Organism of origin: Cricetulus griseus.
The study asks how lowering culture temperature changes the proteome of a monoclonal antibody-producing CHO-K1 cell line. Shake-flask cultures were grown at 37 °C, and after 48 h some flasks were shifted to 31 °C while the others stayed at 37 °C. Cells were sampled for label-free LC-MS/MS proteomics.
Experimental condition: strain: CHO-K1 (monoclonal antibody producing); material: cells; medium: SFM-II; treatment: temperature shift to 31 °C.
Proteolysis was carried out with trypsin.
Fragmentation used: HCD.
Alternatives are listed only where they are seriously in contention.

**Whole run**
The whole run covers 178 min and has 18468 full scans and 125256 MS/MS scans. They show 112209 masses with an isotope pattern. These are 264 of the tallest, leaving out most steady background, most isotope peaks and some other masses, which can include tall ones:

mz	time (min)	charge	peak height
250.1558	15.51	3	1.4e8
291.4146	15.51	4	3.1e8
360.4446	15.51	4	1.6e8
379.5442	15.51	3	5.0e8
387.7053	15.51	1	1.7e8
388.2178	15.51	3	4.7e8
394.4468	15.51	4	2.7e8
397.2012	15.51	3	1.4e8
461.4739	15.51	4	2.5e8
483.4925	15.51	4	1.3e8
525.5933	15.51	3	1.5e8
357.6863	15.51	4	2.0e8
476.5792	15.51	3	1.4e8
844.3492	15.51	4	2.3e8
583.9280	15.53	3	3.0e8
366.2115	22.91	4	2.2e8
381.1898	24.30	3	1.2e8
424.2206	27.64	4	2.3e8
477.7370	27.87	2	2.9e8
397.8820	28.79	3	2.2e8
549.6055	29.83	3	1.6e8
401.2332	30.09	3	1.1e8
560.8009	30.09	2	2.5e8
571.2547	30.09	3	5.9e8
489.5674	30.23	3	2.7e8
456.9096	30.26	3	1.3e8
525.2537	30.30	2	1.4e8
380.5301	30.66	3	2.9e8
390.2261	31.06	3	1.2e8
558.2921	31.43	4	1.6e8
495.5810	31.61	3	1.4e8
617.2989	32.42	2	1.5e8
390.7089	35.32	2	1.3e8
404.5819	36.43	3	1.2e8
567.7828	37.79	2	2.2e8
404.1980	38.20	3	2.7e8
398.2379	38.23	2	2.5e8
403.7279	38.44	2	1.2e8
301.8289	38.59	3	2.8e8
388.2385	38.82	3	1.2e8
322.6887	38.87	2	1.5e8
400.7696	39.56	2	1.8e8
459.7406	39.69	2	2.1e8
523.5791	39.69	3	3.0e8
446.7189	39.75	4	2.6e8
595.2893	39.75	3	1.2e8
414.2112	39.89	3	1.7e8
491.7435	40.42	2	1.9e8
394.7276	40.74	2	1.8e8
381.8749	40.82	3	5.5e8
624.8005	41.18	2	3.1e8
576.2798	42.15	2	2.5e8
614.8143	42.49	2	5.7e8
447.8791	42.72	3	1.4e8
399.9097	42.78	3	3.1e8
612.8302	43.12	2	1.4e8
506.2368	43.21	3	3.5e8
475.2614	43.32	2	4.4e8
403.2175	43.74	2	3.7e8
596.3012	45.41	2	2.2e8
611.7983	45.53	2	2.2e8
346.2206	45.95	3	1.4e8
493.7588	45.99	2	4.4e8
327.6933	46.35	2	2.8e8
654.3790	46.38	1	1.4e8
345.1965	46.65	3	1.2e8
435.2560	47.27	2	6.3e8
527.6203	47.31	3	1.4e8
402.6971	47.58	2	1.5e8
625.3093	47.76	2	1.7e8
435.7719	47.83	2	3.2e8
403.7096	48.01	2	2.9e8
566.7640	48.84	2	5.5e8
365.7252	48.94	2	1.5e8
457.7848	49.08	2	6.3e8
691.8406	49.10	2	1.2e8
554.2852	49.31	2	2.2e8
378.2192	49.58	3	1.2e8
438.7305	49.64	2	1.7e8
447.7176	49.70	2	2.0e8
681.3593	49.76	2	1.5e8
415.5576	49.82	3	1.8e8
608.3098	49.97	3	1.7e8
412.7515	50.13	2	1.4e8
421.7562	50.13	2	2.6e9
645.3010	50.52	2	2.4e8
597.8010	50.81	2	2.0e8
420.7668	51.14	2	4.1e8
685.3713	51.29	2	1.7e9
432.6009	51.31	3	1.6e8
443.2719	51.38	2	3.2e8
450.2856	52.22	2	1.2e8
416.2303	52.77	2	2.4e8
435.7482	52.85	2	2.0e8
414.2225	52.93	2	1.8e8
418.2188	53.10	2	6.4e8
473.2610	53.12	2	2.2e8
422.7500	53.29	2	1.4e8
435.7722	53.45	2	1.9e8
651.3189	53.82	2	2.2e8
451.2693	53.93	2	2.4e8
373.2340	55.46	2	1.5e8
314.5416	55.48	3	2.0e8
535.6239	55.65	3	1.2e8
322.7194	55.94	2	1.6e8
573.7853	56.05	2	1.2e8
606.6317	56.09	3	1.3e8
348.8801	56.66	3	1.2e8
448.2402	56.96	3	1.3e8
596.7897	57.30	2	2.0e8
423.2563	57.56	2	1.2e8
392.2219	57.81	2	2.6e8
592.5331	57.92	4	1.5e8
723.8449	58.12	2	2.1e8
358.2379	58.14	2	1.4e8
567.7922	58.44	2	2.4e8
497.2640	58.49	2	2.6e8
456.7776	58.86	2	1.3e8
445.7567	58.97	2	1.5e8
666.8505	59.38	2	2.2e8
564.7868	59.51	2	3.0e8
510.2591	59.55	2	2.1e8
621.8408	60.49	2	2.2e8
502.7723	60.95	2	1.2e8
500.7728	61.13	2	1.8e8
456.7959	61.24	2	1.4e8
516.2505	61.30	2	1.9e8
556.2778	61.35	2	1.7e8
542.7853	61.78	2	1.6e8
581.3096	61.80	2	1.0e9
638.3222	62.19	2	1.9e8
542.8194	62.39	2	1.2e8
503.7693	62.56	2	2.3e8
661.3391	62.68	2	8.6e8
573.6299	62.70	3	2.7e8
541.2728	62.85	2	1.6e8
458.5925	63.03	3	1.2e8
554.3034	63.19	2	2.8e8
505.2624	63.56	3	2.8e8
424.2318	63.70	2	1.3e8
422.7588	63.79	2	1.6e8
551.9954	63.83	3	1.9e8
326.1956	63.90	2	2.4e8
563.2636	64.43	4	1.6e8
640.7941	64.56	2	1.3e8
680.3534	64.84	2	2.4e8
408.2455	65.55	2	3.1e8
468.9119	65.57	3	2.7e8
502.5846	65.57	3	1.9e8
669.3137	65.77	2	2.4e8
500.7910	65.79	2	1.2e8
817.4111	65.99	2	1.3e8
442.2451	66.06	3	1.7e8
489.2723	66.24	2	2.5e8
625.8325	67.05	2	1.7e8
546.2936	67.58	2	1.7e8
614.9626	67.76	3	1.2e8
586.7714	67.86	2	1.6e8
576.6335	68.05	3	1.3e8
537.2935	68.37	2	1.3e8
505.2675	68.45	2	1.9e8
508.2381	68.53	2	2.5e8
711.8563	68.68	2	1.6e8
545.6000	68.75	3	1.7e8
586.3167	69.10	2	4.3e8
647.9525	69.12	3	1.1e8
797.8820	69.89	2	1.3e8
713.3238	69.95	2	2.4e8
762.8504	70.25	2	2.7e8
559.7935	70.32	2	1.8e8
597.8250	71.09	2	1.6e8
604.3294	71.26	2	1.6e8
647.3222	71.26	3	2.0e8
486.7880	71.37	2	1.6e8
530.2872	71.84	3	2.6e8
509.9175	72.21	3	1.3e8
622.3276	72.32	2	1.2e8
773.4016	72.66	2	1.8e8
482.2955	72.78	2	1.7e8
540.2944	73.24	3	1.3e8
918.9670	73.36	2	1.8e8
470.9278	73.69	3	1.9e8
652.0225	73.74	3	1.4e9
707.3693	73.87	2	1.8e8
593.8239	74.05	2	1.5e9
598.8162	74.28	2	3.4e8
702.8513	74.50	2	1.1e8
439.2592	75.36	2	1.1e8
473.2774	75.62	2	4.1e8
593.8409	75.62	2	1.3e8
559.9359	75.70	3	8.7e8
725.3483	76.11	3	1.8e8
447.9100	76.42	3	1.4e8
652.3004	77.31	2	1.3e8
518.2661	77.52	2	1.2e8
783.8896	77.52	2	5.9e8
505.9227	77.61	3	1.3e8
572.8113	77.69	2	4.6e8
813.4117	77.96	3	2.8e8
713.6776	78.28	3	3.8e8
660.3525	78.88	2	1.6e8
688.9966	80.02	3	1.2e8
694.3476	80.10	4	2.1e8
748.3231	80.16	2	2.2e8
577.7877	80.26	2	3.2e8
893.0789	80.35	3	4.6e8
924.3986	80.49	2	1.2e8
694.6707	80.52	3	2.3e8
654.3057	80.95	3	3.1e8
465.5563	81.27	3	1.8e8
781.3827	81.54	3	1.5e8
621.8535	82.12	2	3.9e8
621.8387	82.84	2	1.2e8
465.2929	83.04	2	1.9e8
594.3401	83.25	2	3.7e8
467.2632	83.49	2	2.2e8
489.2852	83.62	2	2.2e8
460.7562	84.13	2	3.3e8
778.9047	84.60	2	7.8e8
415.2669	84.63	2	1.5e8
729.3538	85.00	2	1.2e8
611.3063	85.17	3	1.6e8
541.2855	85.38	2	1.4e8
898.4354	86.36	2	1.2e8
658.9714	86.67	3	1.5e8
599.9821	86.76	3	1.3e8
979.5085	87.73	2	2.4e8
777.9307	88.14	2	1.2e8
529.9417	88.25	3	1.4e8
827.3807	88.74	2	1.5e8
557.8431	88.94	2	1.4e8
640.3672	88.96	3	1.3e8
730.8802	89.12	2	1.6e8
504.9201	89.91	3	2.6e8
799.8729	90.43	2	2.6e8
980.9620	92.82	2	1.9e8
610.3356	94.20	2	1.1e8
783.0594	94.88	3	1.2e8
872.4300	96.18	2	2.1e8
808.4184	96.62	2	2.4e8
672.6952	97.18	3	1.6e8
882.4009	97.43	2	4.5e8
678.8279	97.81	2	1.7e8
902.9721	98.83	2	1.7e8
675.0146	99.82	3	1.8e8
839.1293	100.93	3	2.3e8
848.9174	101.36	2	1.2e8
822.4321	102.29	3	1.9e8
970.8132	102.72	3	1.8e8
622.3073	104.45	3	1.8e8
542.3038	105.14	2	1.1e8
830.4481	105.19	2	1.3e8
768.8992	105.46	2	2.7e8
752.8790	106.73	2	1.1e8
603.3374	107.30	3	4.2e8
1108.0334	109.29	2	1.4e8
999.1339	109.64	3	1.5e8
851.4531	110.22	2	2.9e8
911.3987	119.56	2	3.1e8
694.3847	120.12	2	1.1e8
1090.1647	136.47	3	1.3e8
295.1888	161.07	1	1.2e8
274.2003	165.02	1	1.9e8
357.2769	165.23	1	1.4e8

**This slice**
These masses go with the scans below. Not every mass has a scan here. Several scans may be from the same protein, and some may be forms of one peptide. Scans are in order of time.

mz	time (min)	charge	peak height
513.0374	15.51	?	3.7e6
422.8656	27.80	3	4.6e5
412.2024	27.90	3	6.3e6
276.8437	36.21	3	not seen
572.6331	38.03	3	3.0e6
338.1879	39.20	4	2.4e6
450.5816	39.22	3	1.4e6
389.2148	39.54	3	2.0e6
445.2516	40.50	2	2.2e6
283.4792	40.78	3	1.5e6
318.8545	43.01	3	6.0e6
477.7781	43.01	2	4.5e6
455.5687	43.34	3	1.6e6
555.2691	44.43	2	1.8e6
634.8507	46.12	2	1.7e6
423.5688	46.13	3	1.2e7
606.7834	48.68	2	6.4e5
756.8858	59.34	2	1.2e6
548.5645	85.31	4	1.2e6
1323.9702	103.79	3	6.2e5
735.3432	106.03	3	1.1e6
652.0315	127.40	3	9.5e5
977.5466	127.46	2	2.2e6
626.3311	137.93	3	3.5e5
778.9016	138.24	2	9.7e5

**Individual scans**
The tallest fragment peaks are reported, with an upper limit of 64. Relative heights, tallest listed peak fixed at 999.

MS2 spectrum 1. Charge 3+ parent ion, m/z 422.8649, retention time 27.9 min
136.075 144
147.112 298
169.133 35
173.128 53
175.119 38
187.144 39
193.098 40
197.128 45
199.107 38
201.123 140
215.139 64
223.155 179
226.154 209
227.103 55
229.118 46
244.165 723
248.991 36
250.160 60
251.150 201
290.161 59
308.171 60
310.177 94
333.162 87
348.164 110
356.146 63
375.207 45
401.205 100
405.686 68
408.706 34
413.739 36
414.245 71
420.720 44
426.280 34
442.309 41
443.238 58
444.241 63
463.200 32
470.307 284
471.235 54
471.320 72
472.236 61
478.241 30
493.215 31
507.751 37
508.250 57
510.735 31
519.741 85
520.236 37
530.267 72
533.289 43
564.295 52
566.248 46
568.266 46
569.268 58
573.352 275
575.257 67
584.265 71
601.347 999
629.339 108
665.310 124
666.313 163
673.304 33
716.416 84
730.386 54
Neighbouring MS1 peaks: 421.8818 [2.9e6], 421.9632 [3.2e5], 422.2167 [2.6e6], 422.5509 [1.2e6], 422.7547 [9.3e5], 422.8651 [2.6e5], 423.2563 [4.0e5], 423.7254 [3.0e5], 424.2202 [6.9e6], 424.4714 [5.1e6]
Peptide candidates: {"VELDHGHNW[+31.9898]K": "35%"}
From: Intercellular adhesion molecule 1 (ICAM1, Q9ERF7), if the peptide is right
Ion assignments: 147.112: y1, 201.123: a2, 229.118: b2, 405.686: y6 2+, 463.200: y7 2+, 510.735: y8-H2O 2+, 519.741: y8 2+, 575.257: y9-H2O 2+, 584.265: y9 2+, 673.304: y5

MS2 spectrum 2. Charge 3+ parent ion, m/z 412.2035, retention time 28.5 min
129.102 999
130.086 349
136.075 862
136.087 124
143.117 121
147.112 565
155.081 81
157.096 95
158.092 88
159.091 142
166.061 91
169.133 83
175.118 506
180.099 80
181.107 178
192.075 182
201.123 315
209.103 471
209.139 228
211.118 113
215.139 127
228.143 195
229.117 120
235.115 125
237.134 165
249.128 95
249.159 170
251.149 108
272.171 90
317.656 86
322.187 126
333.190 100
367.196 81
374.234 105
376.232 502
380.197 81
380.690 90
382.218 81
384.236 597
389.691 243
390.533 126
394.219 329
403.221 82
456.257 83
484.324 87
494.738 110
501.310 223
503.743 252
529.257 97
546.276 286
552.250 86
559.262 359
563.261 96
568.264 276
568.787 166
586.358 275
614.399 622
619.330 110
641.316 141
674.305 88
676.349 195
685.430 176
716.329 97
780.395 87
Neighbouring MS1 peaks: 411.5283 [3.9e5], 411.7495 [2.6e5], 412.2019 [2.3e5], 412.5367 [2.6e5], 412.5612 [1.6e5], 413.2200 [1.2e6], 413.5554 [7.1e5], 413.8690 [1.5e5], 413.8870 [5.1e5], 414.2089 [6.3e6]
Peptide candidates: {"VELDHGHNWK": "99%"}
From: Intercellular adhesion molecule 1 (ICAM1, Q9ERF7)
Ion assignments: 129.102: y1-H2O, 130.086: y1-NH3, 147.112: y1, 159.091: immonium W, 201.123: a2, 229.117: b2, 333.190: y2, 389.691: y6 2+, 494.738: y8-H2O 2+, 503.743: y8 2+, 559.262: y9-H2O 2+, 568.264: y9 2+, 641.316: y5

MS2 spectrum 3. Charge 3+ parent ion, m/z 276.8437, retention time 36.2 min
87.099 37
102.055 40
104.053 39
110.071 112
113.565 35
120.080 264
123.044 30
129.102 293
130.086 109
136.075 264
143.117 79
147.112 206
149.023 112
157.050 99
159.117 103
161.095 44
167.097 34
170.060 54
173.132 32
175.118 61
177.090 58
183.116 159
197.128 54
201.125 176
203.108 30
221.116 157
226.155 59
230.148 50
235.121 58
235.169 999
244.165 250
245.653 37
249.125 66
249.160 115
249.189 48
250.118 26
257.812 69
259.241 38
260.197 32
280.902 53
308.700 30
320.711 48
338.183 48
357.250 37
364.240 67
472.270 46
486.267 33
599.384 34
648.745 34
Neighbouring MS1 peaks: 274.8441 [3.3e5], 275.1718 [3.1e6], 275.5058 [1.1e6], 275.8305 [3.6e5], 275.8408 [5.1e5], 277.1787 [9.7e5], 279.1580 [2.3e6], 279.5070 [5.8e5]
Peptide candidates: {"TKLELPK": "99%"}
From: Putative transmembrane protein C9orf46 like protein (H671_3g11317, A0A061IAA8)
Ion assignments: 102.055: immonium E, 129.102: y1-H2O, 130.086: y1-NH3, 147.112: y1, 226.155: y2-H2O, 230.148: b2, 244.165: y2, 357.250: y3, 364.240: y6 2+, 472.270: b4, 599.384: y5

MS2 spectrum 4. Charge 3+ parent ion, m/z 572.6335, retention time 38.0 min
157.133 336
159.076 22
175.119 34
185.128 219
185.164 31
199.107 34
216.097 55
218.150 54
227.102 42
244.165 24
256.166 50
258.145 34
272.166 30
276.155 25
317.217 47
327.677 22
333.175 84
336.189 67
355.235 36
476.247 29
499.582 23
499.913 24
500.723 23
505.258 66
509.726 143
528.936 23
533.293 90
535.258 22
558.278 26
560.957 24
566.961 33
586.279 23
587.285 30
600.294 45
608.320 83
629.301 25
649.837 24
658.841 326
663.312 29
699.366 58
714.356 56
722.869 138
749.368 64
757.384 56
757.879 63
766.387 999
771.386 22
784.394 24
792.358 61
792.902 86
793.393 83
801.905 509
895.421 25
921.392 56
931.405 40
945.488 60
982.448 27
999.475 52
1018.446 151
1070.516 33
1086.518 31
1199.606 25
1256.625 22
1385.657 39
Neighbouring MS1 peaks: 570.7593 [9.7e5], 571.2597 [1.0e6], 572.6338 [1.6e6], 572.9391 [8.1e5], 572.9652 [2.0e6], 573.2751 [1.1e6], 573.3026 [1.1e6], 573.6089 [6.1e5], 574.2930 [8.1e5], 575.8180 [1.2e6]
Peptide candidates: {"LASQTNRPVTDSLGEK": "99%"}
From: Tubulin-specific chaperone D (Tbcd, A0A9J7GD53)
Ion assignments: 157.133: a2, 159.076: int AS, 185.128: b2, 216.097: int SQ, 244.165: a3, 258.145: y2-H2O, 276.155: y2, 333.175: y3, 533.293: y5, 566.961: prec-NH3 3+, 608.320: y11 2+, 649.837: y12-H2O 2+, 658.841: y12 2+, 714.356: y13-NH3 2+, 722.869: y13 2+, 749.368: y7, 757.384: y14-H2O 2+, 757.879: y14-NH3 2+, 766.387: y14 2+, 792.902: y15-H2O 2+, 793.393: y15-NH3 2+, 801.905: y15 2+, 945.488: y9
Probably co-isolated: IDKNEVPEEQEQMK, 3+, precursor 572.94. Ions: 600.294: b5, 663.312: y5, 699.366: b6, 792.358: y6, 921.392: y7, 1018.446: y8

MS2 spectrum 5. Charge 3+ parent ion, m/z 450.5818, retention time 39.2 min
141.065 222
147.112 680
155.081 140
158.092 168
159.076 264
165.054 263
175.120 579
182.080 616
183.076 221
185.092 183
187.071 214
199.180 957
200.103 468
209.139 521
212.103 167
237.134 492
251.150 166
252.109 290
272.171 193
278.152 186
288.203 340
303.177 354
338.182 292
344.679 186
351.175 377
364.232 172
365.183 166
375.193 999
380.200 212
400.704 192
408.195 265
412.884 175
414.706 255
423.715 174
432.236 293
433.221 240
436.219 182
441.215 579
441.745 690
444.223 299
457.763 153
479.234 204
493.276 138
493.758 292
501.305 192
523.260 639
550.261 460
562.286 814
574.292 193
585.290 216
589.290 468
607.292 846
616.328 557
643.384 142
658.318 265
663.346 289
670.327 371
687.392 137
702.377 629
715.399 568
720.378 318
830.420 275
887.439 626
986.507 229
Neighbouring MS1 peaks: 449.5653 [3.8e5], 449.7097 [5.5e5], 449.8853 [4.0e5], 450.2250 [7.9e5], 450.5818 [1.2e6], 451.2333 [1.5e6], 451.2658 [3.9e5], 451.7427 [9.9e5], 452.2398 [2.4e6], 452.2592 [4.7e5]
Peptide candidates: {"LIHVSHLNASMK": "99%"}
From: NADH dehydrogenase [ubiquinone] 1 alpha subcomplex subunit 9, mitochondrial (Ndufa9, G3GUK6)
Ion assignments: 147.112: y1, 199.180: a2, 278.152: y2, 338.182: int SHL, 364.232: b3, 365.183: y3, 375.193: y10 3+, 400.704: y7 2+, 412.884: y11 3+, 436.219: y4, 444.223: y8 2+, 457.763: b8 2+, 493.276: b9 2+, 493.758: y9 2+, 550.261: y5, 562.286: y10 2+, 663.346: y6, 687.392: b6, 887.439: y8, 986.507: y9
Probably co-isolated: ADVDISGPK, 2+, precursor 451.23. Ions: 187.071: b2, 501.305: y5, 616.328: y6, 715.399: y7, 830.420: y8

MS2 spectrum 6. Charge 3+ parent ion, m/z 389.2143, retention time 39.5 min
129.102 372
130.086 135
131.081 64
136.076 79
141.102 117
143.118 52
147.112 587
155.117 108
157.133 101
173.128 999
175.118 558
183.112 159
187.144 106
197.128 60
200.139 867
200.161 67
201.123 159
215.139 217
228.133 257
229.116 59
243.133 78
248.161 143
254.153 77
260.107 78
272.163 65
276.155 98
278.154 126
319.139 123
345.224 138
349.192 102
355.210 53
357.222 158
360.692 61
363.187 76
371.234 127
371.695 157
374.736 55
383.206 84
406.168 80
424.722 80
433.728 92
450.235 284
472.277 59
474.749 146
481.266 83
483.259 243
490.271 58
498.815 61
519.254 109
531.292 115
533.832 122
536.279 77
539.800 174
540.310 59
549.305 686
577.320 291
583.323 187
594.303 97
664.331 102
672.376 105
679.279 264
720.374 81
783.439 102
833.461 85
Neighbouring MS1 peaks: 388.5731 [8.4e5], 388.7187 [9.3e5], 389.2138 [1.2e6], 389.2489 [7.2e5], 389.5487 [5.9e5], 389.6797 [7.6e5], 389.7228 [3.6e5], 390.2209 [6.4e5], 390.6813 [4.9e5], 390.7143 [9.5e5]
Peptide candidates: {"LIQNGGHLDAK": "85%"}
From: Arf-GAP with SH3 domain, ANK repeat and PH domain-containing protein 3 (Asap3, A0A8C2M588)
Ion assignments: 129.102: y1-H2O, 130.086: y1-NH3, 147.112: y1, 200.139: y2-H2O, 201.123: y2-NH3, 349.192: y7 2+, 360.692: b7 2+, 383.206: prec-H2O 3+, 474.749: b9 2+, 583.323: b6, 720.374: b7, 833.461: b8

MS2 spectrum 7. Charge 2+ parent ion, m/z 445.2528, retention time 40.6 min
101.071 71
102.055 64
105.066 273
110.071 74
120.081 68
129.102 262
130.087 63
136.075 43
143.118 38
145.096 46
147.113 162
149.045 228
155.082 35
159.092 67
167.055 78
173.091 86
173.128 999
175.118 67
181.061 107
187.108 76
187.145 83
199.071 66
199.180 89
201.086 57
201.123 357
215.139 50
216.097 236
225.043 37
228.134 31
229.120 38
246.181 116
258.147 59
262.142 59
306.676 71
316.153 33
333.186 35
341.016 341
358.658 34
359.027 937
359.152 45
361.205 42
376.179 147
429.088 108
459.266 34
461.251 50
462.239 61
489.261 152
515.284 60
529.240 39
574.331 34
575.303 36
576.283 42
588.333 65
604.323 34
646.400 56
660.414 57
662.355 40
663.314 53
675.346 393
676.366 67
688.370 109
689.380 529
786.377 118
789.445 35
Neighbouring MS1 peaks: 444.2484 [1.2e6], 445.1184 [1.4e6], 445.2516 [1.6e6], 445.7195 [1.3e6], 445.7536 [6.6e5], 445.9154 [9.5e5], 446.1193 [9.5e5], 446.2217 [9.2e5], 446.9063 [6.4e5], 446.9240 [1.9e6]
Peptide candidates: {"TVTGGLDVK": "98%"}
From: Coiled-coil domain-containing protein 86 (Ccdc86, G3IE01)
Ion assignments: 129.102: y1-H2O, 130.087: y1-NH3, 147.113: y1, 173.128: a2, 201.123: b2, 216.097: int TGG, 228.134: int GGL, 246.181: y2, 361.205: y3, 588.333: y6, 689.380: y7

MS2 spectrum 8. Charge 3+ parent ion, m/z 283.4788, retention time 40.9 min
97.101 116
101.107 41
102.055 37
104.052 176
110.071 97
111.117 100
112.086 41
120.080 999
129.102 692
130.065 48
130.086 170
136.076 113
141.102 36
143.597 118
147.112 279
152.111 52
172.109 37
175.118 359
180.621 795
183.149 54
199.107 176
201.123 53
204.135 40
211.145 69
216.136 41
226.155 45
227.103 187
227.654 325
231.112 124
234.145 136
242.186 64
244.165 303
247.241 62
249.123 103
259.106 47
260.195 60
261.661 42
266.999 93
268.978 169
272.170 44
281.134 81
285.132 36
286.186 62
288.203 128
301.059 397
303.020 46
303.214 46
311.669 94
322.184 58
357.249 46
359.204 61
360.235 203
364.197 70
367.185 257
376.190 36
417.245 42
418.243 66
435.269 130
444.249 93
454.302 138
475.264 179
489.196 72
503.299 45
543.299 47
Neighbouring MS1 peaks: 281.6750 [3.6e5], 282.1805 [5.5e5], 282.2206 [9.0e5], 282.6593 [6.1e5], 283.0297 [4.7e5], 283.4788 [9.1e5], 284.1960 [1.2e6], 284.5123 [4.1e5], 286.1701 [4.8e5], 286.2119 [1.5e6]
Peptide candidates: no reliable match

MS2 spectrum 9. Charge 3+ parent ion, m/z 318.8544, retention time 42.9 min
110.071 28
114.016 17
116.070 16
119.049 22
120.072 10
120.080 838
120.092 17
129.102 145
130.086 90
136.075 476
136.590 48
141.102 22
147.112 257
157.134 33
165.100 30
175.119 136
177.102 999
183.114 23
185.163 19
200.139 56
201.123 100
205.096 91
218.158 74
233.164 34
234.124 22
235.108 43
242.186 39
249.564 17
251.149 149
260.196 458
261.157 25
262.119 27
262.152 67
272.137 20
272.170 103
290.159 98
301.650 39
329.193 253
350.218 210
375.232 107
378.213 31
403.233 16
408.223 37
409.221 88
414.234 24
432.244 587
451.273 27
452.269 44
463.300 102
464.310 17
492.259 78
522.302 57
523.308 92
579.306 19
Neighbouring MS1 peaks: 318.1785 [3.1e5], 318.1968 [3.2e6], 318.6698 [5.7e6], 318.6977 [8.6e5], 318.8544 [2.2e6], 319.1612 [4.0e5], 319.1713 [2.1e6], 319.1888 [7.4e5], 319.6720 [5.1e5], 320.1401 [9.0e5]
Peptide candidates: {"LHVLYGPR": "99%"}
From: Intercellular adhesion molecule 1 (ICAM1, Q9ERF7)
Ion assignments: 110.071: immonium H, 136.075: immonium Y, 136.590: y2 2+, 165.100: y3 2+, 175.119: y1, 251.149: b2, 272.170: y2, 329.193: y3, 350.218: b3, 463.300: b4, 492.259: y4

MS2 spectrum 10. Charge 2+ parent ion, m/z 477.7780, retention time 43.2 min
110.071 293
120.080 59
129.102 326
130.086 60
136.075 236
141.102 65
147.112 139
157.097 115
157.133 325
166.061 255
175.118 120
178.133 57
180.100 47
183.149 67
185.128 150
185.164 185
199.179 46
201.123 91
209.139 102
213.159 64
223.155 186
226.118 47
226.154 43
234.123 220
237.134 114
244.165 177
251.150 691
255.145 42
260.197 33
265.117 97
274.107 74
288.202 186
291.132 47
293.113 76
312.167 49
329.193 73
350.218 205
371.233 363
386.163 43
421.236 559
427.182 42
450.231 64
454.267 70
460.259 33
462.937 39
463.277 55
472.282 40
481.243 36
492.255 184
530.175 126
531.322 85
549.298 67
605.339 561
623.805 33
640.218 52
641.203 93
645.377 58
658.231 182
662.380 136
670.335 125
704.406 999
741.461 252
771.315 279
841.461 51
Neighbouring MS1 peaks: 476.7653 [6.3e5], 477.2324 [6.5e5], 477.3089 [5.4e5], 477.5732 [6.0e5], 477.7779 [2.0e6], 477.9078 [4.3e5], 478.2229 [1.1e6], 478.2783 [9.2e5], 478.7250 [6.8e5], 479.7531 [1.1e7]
Same neutral mass as scan 9, at another charge and at about the same time. Recurring here: that scan's b2, b3, y1, y3 and y4.
Peptide candidates: {"LHVLYGPR": "99%"}
From: Intercellular adhesion molecule 1 (ICAM1, Q9ERF7)
Ion assignments: 110.071: immonium H, 136.075: immonium Y, 175.118: y1, 185.164: int VL-CO, 209.139: int HV-CO, 213.159: int VL, 223.155: a2, 237.134: int HV, 251.150: b2, 255.145: y2-NH3, 312.167: y3-NH3, 329.193: y3, 350.218: b3, 421.236: y7 2+, 492.255: y4, 605.339: y5, 704.406: y6, 841.461: y7

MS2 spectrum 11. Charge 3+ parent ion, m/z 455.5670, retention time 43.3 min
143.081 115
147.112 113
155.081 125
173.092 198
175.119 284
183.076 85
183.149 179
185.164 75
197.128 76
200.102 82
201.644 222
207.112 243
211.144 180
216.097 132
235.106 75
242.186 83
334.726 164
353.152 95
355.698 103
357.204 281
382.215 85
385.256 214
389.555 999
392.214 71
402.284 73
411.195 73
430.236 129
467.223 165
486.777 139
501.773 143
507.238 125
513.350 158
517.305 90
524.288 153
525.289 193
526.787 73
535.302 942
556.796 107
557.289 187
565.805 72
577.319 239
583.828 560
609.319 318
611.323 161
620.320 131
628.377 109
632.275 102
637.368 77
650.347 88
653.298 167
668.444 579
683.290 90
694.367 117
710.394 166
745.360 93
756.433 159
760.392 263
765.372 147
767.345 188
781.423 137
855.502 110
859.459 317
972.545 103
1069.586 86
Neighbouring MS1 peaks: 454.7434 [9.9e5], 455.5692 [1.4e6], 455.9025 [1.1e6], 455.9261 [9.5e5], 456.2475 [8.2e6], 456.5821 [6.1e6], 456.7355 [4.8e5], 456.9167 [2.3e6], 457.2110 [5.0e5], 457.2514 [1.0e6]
Peptide candidates: {"FSQM[+15.9949]VQDKPLR": "90%"}
From: Coiled-coil domain-containing protein 86 (Ccdc86, G3IE01)
Ion assignments: 175.119: y1, 207.112: a2, 235.106: b2, 385.256: y3, 501.773: y8 2+, 513.350: y4, 556.796: y9-H2O 2+, 557.289: y9-NH3 2+, 565.805: y9 2+, 577.319: y10-CH4SO 2+, 609.319: y10 2+, 628.377: y5, 756.433: y6, 855.502: y7

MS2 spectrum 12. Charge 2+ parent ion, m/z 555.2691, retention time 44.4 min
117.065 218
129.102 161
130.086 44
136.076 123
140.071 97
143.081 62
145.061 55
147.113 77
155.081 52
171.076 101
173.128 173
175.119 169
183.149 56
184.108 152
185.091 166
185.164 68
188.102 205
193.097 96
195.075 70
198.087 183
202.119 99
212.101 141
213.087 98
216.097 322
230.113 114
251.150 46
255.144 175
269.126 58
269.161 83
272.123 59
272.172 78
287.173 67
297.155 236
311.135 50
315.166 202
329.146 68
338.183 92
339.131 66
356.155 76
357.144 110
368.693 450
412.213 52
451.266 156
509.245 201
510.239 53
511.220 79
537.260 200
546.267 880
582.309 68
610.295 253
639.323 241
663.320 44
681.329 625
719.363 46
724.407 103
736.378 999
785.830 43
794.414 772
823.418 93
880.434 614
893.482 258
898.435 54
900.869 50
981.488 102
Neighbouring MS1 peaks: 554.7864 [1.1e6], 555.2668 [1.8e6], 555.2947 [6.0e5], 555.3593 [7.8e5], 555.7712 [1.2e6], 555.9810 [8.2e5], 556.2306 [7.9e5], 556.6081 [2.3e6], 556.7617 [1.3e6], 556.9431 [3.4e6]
Peptide candidates: {"QTGSPGMIYR": "99%"}
From: Voltage-gated potassium channel subunit beta-2 (Kcnab2, A0A8C2LH58)
Ion assignments: 117.065: int GS-CO, 136.076: immonium Y, 145.061: int GS, 155.081: int PG, 175.119: y1, 185.091: int SP, 202.119: a2, 212.101: b2-H2O, 213.087: b2-NH3, 230.113: b2, 269.126: b3-H2O, 338.183: y2, 356.155: b4-H2O, 357.144: b4-NH3, 368.693: y6 2+, 412.213: y7 2+, 451.266: y3, 510.239: b6-H2O, 511.220: b6-NH3, 546.267: prec-H2O 2+, 582.309: y4, 639.323: y5, 719.363: y6-NH3, 736.378: y6, 823.418: y7, 880.434: y8, 981.488: y9
Probably co-isolated: NTVIATGGYGR, 2+, precursor 554.79. Ions: 216.097: b2, 315.166: b3, 509.245: y5, 610.295: y6, 681.329: y7, 794.414: y8, 893.482: y9

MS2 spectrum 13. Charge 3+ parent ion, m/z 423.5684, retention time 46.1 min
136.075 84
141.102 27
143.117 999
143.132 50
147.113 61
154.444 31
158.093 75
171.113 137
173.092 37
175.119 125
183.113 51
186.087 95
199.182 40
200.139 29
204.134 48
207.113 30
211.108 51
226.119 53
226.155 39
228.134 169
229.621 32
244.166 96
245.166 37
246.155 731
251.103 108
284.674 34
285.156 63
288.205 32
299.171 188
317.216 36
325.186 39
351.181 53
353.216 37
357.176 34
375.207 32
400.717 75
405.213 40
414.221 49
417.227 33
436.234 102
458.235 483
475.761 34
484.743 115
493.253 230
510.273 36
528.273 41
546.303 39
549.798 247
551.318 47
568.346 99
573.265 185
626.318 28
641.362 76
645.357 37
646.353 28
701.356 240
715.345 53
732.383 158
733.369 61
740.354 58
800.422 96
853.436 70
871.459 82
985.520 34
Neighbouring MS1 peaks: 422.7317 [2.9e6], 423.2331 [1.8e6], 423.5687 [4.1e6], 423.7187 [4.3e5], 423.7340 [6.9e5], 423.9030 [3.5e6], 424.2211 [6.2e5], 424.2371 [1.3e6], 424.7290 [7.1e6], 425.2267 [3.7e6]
Peptide candidates: {"GIINAVKDPDAR": "99%"}
From: NADH dehydrogenase [ubiquinone] 1 alpha subcomplex subunit 9, mitochondrial (Ndufa9, G3GUK6)
Ion assignments: 143.117: a2, 158.093: y1-NH3, 171.113: b2, 175.119: y1, 186.087: int NA, 200.139: int IN-CO, 228.134: int IN, 229.621: y4 2+, 246.155: y2, 285.156: int NAV, 299.171: int INA, 351.181: y6 2+, 400.717: y7 2+, 436.234: y8 2+, 458.235: y4, 484.743: y9-NH3 2+, 493.253: y9 2+, 549.798: y10 2+, 551.318: b6-NH3, 568.346: b6, 573.265: y5, 701.356: y6, 800.422: y7, 871.459: y8, 985.520: y9

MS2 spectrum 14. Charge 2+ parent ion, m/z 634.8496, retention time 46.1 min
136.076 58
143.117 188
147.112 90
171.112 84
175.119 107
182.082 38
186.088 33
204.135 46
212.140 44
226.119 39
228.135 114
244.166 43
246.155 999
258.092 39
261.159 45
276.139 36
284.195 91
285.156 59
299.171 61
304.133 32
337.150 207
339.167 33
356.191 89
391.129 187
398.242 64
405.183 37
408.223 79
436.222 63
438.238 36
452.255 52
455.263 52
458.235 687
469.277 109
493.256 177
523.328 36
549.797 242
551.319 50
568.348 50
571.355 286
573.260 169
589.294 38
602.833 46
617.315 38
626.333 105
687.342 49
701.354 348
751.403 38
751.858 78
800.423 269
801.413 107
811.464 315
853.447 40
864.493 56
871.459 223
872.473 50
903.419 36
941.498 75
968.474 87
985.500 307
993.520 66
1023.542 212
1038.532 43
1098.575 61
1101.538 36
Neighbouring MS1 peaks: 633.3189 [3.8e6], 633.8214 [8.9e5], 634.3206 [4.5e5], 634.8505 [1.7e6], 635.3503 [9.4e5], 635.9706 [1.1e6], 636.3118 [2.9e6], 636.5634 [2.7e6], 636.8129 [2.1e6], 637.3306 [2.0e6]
Same neutral mass as scan 13, at another charge and at about the same time. The peaks in common include that scan's y4, y5, y6, y7, y8, y9, y9 2+ and y10 2+.
Peptide candidates: {"GIINAVKDPDAR": "99%"}
From: NADH dehydrogenase [ubiquinone] 1 alpha subcomplex subunit 9, mitochondrial (Ndufa9, G3GUK6)
Ion assignments: 143.117: a2, 171.112: b2, 175.119: y1, 186.088: int NA, 228.135: int IN, 246.155: y2, 284.195: b3, 285.156: int NAV, 299.171: int INA, 398.242: b4, 458.235: y4, 469.277: b5, 493.256: y9 2+, 549.797: y10 2+, 551.319: b6-NH3, 568.348: b6, 573.260: y5, 626.333: prec-NH3 2+, 701.354: y6, 800.423: y7, 811.464: b8, 853.447: y8-H2O, 871.459: y8, 968.474: y9-NH3, 985.500: y9, 1023.542: b10, 1098.575: y10

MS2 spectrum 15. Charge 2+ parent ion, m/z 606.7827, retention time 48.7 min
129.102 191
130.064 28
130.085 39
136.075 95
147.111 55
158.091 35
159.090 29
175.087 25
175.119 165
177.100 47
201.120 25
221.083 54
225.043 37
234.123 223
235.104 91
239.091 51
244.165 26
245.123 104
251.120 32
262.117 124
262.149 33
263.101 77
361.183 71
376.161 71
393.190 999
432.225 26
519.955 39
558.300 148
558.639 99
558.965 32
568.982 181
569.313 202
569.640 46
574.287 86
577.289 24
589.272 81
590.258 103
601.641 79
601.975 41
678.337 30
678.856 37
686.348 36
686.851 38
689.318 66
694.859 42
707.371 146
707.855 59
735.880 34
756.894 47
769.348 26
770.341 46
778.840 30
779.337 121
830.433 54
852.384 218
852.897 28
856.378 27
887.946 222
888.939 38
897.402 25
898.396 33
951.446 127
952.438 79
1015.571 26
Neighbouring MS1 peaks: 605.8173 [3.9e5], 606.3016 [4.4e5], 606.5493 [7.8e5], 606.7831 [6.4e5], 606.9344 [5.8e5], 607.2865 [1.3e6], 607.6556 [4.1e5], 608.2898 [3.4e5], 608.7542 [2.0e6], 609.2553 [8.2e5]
Peptide candidates: {"NFVYDQSPSR": "99%"}
From: Nuclear distribution protein nudE homolog 1 isoform X1 (Nde1, G3HFN0)
Ion assignments: 136.075: immonium Y, 158.091: y1-NH3, 175.119: y1, 234.123: a2, 245.123: y2-NH3, 262.117: b2, 262.149: y2, 361.183: b3, 574.287: y5, 689.318: y6, 852.384: y7, 951.446: y8

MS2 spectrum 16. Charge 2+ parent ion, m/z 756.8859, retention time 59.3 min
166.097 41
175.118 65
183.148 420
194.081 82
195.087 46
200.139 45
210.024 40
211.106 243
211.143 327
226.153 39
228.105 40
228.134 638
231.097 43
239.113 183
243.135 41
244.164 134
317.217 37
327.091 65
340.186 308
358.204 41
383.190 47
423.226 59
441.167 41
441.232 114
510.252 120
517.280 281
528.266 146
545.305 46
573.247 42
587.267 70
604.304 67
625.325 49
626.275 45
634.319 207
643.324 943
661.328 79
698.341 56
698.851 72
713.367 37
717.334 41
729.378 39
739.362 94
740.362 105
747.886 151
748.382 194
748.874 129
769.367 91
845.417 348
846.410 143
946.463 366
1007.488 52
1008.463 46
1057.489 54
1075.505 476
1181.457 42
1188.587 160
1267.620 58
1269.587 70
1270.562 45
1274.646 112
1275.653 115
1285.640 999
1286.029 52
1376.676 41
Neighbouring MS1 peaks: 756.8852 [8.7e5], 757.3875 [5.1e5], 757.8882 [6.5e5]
Peptide candidates: {"VQPLETSPGSPC[+57.0215]LK": "99%"}
From: Coiled-coil domain-containing protein 86 (Ccdc86, G3IE01)
Ion assignments: 183.148: int PL-CO, 200.139: a2, 211.106: b2-NH3, 211.143: int PL, 228.134: b2, 231.097: int ET, 243.135: int LE, 340.186: int PLE, 441.232: int PLET, 517.280: y4, 528.266: int PLETS, 634.319: y12-H2O 2+, 643.324: y12 2+, 661.328: y6, 747.886: prec-H2O 2+, 748.382: prec-H2O 2+ 13C, 845.417: y8, 946.463: y9, 1057.489: y10-H2O, 1075.505: y10, 1188.587: y11, 1267.620: y12-H2O, 1285.640: y12

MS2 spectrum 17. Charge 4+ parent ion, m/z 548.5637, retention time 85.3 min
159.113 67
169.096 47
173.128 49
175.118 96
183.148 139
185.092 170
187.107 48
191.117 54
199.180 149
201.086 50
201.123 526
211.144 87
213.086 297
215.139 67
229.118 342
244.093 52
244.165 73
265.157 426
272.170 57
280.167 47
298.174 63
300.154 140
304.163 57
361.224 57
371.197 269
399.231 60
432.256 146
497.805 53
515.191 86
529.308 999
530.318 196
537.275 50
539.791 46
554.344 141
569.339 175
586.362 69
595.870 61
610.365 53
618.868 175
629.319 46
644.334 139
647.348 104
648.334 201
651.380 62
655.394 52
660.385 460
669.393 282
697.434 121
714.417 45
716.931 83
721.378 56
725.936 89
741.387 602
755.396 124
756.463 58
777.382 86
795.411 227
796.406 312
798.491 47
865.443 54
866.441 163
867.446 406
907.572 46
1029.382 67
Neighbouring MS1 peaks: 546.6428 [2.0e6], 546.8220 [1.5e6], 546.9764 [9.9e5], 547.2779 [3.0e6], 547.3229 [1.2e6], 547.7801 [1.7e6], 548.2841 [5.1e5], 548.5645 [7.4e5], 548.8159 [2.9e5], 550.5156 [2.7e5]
Peptide candidates: {"RLEGLKPLSLETLPDPAVSR": "99%"}
From: Coiled-coil domain-containing protein 86 (Ccdc86, G3IE01)
Ion assignments: 159.113: int VS-CO, 169.096: int PA, 173.128: int LS-CO, 175.118: y1, 183.148: int PL-CO, 185.092: int PD-CO, 187.107: int VS, 191.117: b3-H2O 2+, 201.123: int LS, 211.144: int PL, 213.086: int PD, 215.139: int TL, 265.157: y5 2+, 280.167: int PLS-H2O, 298.174: int PLS, 300.154: int LEG, 371.197: y7 2+, 399.231: b3, 432.256: y4, 497.805: b9 2+, 529.308: y5, 554.344: b10 2+, 569.339: b5, 618.868: b11 2+, 644.334: y6, 660.385: b12-H2O 2+, 669.393: b12 2+, 697.434: b6, 716.931: b13-H2O 2+, 725.936: b13 2+, 741.387: y7, 907.572: b8

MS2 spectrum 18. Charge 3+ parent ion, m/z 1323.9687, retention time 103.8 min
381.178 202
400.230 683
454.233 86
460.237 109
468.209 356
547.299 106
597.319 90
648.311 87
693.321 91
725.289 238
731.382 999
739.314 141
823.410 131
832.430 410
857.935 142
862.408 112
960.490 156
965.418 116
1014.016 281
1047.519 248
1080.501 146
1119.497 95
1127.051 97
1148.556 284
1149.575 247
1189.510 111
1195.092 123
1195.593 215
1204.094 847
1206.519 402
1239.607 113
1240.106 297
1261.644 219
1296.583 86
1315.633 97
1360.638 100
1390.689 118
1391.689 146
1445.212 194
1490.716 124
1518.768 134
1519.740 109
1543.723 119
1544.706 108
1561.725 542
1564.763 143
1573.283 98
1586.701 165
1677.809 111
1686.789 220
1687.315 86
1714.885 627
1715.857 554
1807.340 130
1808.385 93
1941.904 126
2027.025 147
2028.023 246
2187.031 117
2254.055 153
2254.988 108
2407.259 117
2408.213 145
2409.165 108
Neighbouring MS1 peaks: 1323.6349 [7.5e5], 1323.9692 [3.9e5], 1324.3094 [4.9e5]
Peptide candidates: {"ELIPGSPEPC[+57.0215]PGQQAPGPEPSQPVQELTSQTPSFPQR at M+2": "80%", "ELIPGSPEPC[+57.0215]PGQQ[+0.9840]APGPEPSQPVQELTSQTPSFPQR at M+1": "10%", "ELIPGSPEPC[+57.0215]PGQ[+0.9840]QAPGPEPSQPVQELTSQTPSFPQR at M+1": "5%"}
Deamidation and a 13C precursor both add about 1 Da.
From: Coiled-coil domain-containing protein 86 (Ccdc86, G3IE01)
Ion assignments (top candidate): 381.178: int PGPE, 400.230: y3, 468.209: int PGSPE, 547.299: y4, 597.319: b6, 731.382: y6, 823.410: b8, 832.430: y7, 857.935: y15 2+, 960.490: y8, 1014.016: y18 2+, 1047.519: y9, 1080.501: b10, 1127.051: y20 2+, 1148.556: y10, 1195.092: y22-H2O 2+, 1195.593: y22-NH3 2+, 1204.094: y22 2+, 1239.607: y23 2+, 1240.106: y23 2+ 13C, 1261.644: y11, 1390.689: y12, 1391.689: y12 13C, 1490.716: b14, 1518.768: y13, 1543.723: b15-H2O, 1544.706: b15-NH3, 1561.725: b15, 1564.763: y29-NH3 2+, 1573.283: y29 2+, 1677.809: y31-NH3 2+, 1714.885: y15, 1941.904: b19, 2027.025: y18, 2028.023: y18 13C, 2254.055: b22

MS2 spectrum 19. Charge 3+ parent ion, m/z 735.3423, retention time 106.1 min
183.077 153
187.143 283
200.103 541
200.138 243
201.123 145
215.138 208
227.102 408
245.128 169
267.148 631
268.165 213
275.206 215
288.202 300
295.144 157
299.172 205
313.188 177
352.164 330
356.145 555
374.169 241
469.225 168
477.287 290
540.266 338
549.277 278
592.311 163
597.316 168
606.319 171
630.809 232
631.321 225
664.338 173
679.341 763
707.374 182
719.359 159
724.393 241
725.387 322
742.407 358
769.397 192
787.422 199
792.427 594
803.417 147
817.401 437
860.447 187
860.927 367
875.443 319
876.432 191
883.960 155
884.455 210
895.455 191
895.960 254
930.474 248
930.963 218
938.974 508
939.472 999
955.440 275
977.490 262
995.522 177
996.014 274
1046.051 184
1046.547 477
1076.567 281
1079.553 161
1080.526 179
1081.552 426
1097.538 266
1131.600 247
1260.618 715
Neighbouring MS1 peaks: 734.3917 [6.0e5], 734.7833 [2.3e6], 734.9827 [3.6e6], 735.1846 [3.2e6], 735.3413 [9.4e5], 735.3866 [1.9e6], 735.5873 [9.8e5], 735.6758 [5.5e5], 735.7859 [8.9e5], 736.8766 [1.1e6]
Peptide candidates: {"FFGMSPFEPWTTEDKVER at M+1": "90%"}
From: NADH dehydrogenase [ubiquinone] 1 alpha subcomplex subunit 9, mitochondrial (Ndufa9, G3GUK6)
Ion assignments: 267.148: a2, 295.144: b2, 352.164: b3, 630.809: y10 2+, 817.401: y13 2+, 860.927: y14 2+, 876.432: y7, 977.490: y8, 1260.618: y10

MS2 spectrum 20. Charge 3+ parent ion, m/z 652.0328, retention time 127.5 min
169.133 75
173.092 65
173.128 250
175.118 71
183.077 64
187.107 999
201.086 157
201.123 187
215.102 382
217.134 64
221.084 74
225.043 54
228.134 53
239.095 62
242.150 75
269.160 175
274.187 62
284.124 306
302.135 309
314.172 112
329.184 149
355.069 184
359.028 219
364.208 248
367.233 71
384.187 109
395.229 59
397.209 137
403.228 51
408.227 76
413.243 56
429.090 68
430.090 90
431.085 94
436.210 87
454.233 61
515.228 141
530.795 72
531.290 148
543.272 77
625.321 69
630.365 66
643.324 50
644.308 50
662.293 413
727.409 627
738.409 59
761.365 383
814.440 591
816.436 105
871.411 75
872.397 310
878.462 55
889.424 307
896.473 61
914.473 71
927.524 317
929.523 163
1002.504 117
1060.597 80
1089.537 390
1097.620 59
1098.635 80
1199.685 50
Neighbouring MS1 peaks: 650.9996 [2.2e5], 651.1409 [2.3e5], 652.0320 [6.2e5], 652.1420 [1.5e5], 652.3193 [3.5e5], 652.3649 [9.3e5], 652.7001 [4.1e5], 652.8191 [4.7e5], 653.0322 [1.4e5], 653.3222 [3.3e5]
Peptide candidates: {"EALVETLTGILSPVQEVR": "99%"}
From: Importin-9 isoform X1 (Ipo9, A0A9J7G467)
Ion assignments: 173.092: a2, 175.118: y1, 183.077: b2-H2O, 201.086: b2, 274.187: y2, 314.172: b3, 364.208: y6 2+, 395.229: b4-H2O, 403.228: y3, 413.243: b4, 531.290: y4, 625.321: b6-H2O, 630.365: y5, 643.324: b6, 727.409: y6, 738.409: b7-H2O, 814.440: y7, 896.473: b9-H2O, 914.473: b9, 927.524: y8, 1097.620: y10

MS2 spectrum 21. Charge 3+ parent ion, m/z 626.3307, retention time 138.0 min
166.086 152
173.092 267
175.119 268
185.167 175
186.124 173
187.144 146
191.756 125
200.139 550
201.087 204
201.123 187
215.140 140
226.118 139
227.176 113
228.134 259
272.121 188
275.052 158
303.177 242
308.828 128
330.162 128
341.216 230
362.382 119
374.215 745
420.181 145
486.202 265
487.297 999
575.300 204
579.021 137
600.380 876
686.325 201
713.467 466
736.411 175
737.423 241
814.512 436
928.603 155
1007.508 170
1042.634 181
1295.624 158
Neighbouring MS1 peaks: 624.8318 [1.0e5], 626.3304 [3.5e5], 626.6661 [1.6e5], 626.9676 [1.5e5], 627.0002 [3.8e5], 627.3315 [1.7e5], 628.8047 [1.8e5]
Peptide candidates: {"EAAMTSLMDLTLLLAQR": "99%"}
From: Tubulin-specific chaperone D (Tbcd, A0A9J7GD53)
Ion assignments: 173.092: a2, 175.119: y1, 187.144: int LT-CO, 201.087: b2, 201.123: int SL, 215.140: int LT, 227.176: int LL, 272.121: b3, 303.177: y2, 330.162: int DLT, 374.215: y3, 486.202: b5-H2O, 487.297: y4, 600.380: y5, 686.325: b7-H2O, 713.467: y6, 814.512: y7, 1042.634: y9

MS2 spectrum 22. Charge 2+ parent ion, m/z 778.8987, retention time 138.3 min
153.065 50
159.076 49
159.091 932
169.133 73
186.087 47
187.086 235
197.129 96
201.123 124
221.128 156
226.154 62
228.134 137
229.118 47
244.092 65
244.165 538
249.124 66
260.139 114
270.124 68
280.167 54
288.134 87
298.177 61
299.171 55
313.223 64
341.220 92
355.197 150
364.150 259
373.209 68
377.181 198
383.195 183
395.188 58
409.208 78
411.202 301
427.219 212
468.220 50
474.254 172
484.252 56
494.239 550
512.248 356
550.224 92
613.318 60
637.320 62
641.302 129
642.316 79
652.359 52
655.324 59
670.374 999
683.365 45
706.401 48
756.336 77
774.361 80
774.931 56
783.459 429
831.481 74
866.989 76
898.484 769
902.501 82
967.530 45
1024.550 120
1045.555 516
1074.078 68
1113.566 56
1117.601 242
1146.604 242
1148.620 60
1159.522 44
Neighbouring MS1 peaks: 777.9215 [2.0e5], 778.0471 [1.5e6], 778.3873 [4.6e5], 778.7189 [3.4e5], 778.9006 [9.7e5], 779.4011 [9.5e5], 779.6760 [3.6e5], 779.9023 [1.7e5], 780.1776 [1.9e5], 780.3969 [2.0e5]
Peptide candidates: {"[-17.0265]-QLWTFDLPVTEPK": "99%"}
From: Intercellular adhesion molecule 1 (ICAM1, Q9ERF7)
Ion assignments: 159.091: immonium W, 197.129: a2, 201.123: int VT, 221.128: int TF-CO, 226.154: y2-H2O, 229.118: int DL, 244.165: y2, 249.124: int TF, 260.139: int WT-CO, 270.124: int WT-H2O, 280.167: int PVT-H2O, 288.134: int WT, 298.177: int PVT, 355.197: y3-H2O, 364.150: int TFD, 373.209: y3, 411.202: b3, 427.219: int PVTE, 474.254: y4, 484.252: a4, 494.239: b4-H2O, 512.248: b4, 550.224: int WTFD, 641.302: b5-H2O, 652.359: y6-H2O, 670.374: y6, 756.336: b6-H2O, 783.459: y7, 898.484: y8, 1045.555: y9, 1146.604: y10

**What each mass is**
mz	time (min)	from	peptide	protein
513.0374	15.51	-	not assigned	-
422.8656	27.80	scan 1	VELDHGHNW[+31.9898]K (only a guess)	ICAM1, if the peptide is right
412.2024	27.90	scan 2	VELDHGHNWK	ICAM1
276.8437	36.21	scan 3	TKLELPK	Putative transmembrane protein C9orf46 like protein (A0A061IAA8)
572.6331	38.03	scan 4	LASQTNRPVTDSLGEK	Tbcd
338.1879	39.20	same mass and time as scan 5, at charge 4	LIHVSHLNASMK	Ndufa9
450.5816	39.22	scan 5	LIHVSHLNASMK	Ndufa9
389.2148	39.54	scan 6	LIQNGGHLDAK	Asap3
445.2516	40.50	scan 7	TVTGGLDVK	Ccdc86
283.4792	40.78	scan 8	not assigned	-
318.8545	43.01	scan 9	LHVLYGPR	ICAM1
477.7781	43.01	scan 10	LHVLYGPR	ICAM1
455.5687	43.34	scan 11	FSQM[+15.9949]VQDKPLR	Ccdc86
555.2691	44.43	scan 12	QTGSPGMIYR	Kcnab2
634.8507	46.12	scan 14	GIINAVKDPDAR	Ndufa9
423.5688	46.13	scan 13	GIINAVKDPDAR	Ndufa9
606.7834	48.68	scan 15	NFVYDQSPSR	Nde1
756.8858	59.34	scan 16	VQPLETSPGSPC[+57.0215]LK	Ccdc86
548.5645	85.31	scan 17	RLEGLKPLSLETLPDPAVSR	Ccdc86
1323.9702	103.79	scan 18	ELIPGSPEPC[+57.0215]PGQQAPGPEPSQPVQELTSQTPSFPQR at M+2 (uncertain)	Ccdc86
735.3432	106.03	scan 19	FFGMSPFEPWTTEDKVER at M+1	Ndufa9
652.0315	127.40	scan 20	EALVETLTGILSPVQEVR	Ipo9
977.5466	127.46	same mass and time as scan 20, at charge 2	EALVETLTGILSPVQEVR	Ipo9
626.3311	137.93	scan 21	EAAMTSLMDLTLLLAQR	Tbcd
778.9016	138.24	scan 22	[-17.0265]-QLWTFDLPVTEPK	ICAM1

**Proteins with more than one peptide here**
- Scans 2, 9, 10 and 22: 3 peptides of Intercellular adhesion molecule 1 (ICAM1, Q9ERF7). These scans cover residues 67-76, 210-222 and 386-393 of its 527 residues. Scan 1 may belong here too.
- Scans 4 and 21: 2 peptides of Tubulin-specific chaperone D (Tbcd, A0A9J7GD53). These scans cover residues 646-661 and 885-901 of its 1205 residues.
- Scans 5, 13, 14 and 19: 3 peptides of NADH dehydrogenase [ubiquinone] 1 alpha subcomplex subunit 9, mitochondrial (Ndufa9, G3GUK6). These scans cover residues 164-175, 248-259 and 304-321 of its 377 residues.
- Scans 7, 11, 16, 17 and 18: 5 peptides of Coiled-coil domain-containing protein 86 (Ccdc86, G3IE01). These scans cover residues 10-29, 52-65, 130-166, 179-187 and 229-239 of its 335 residues.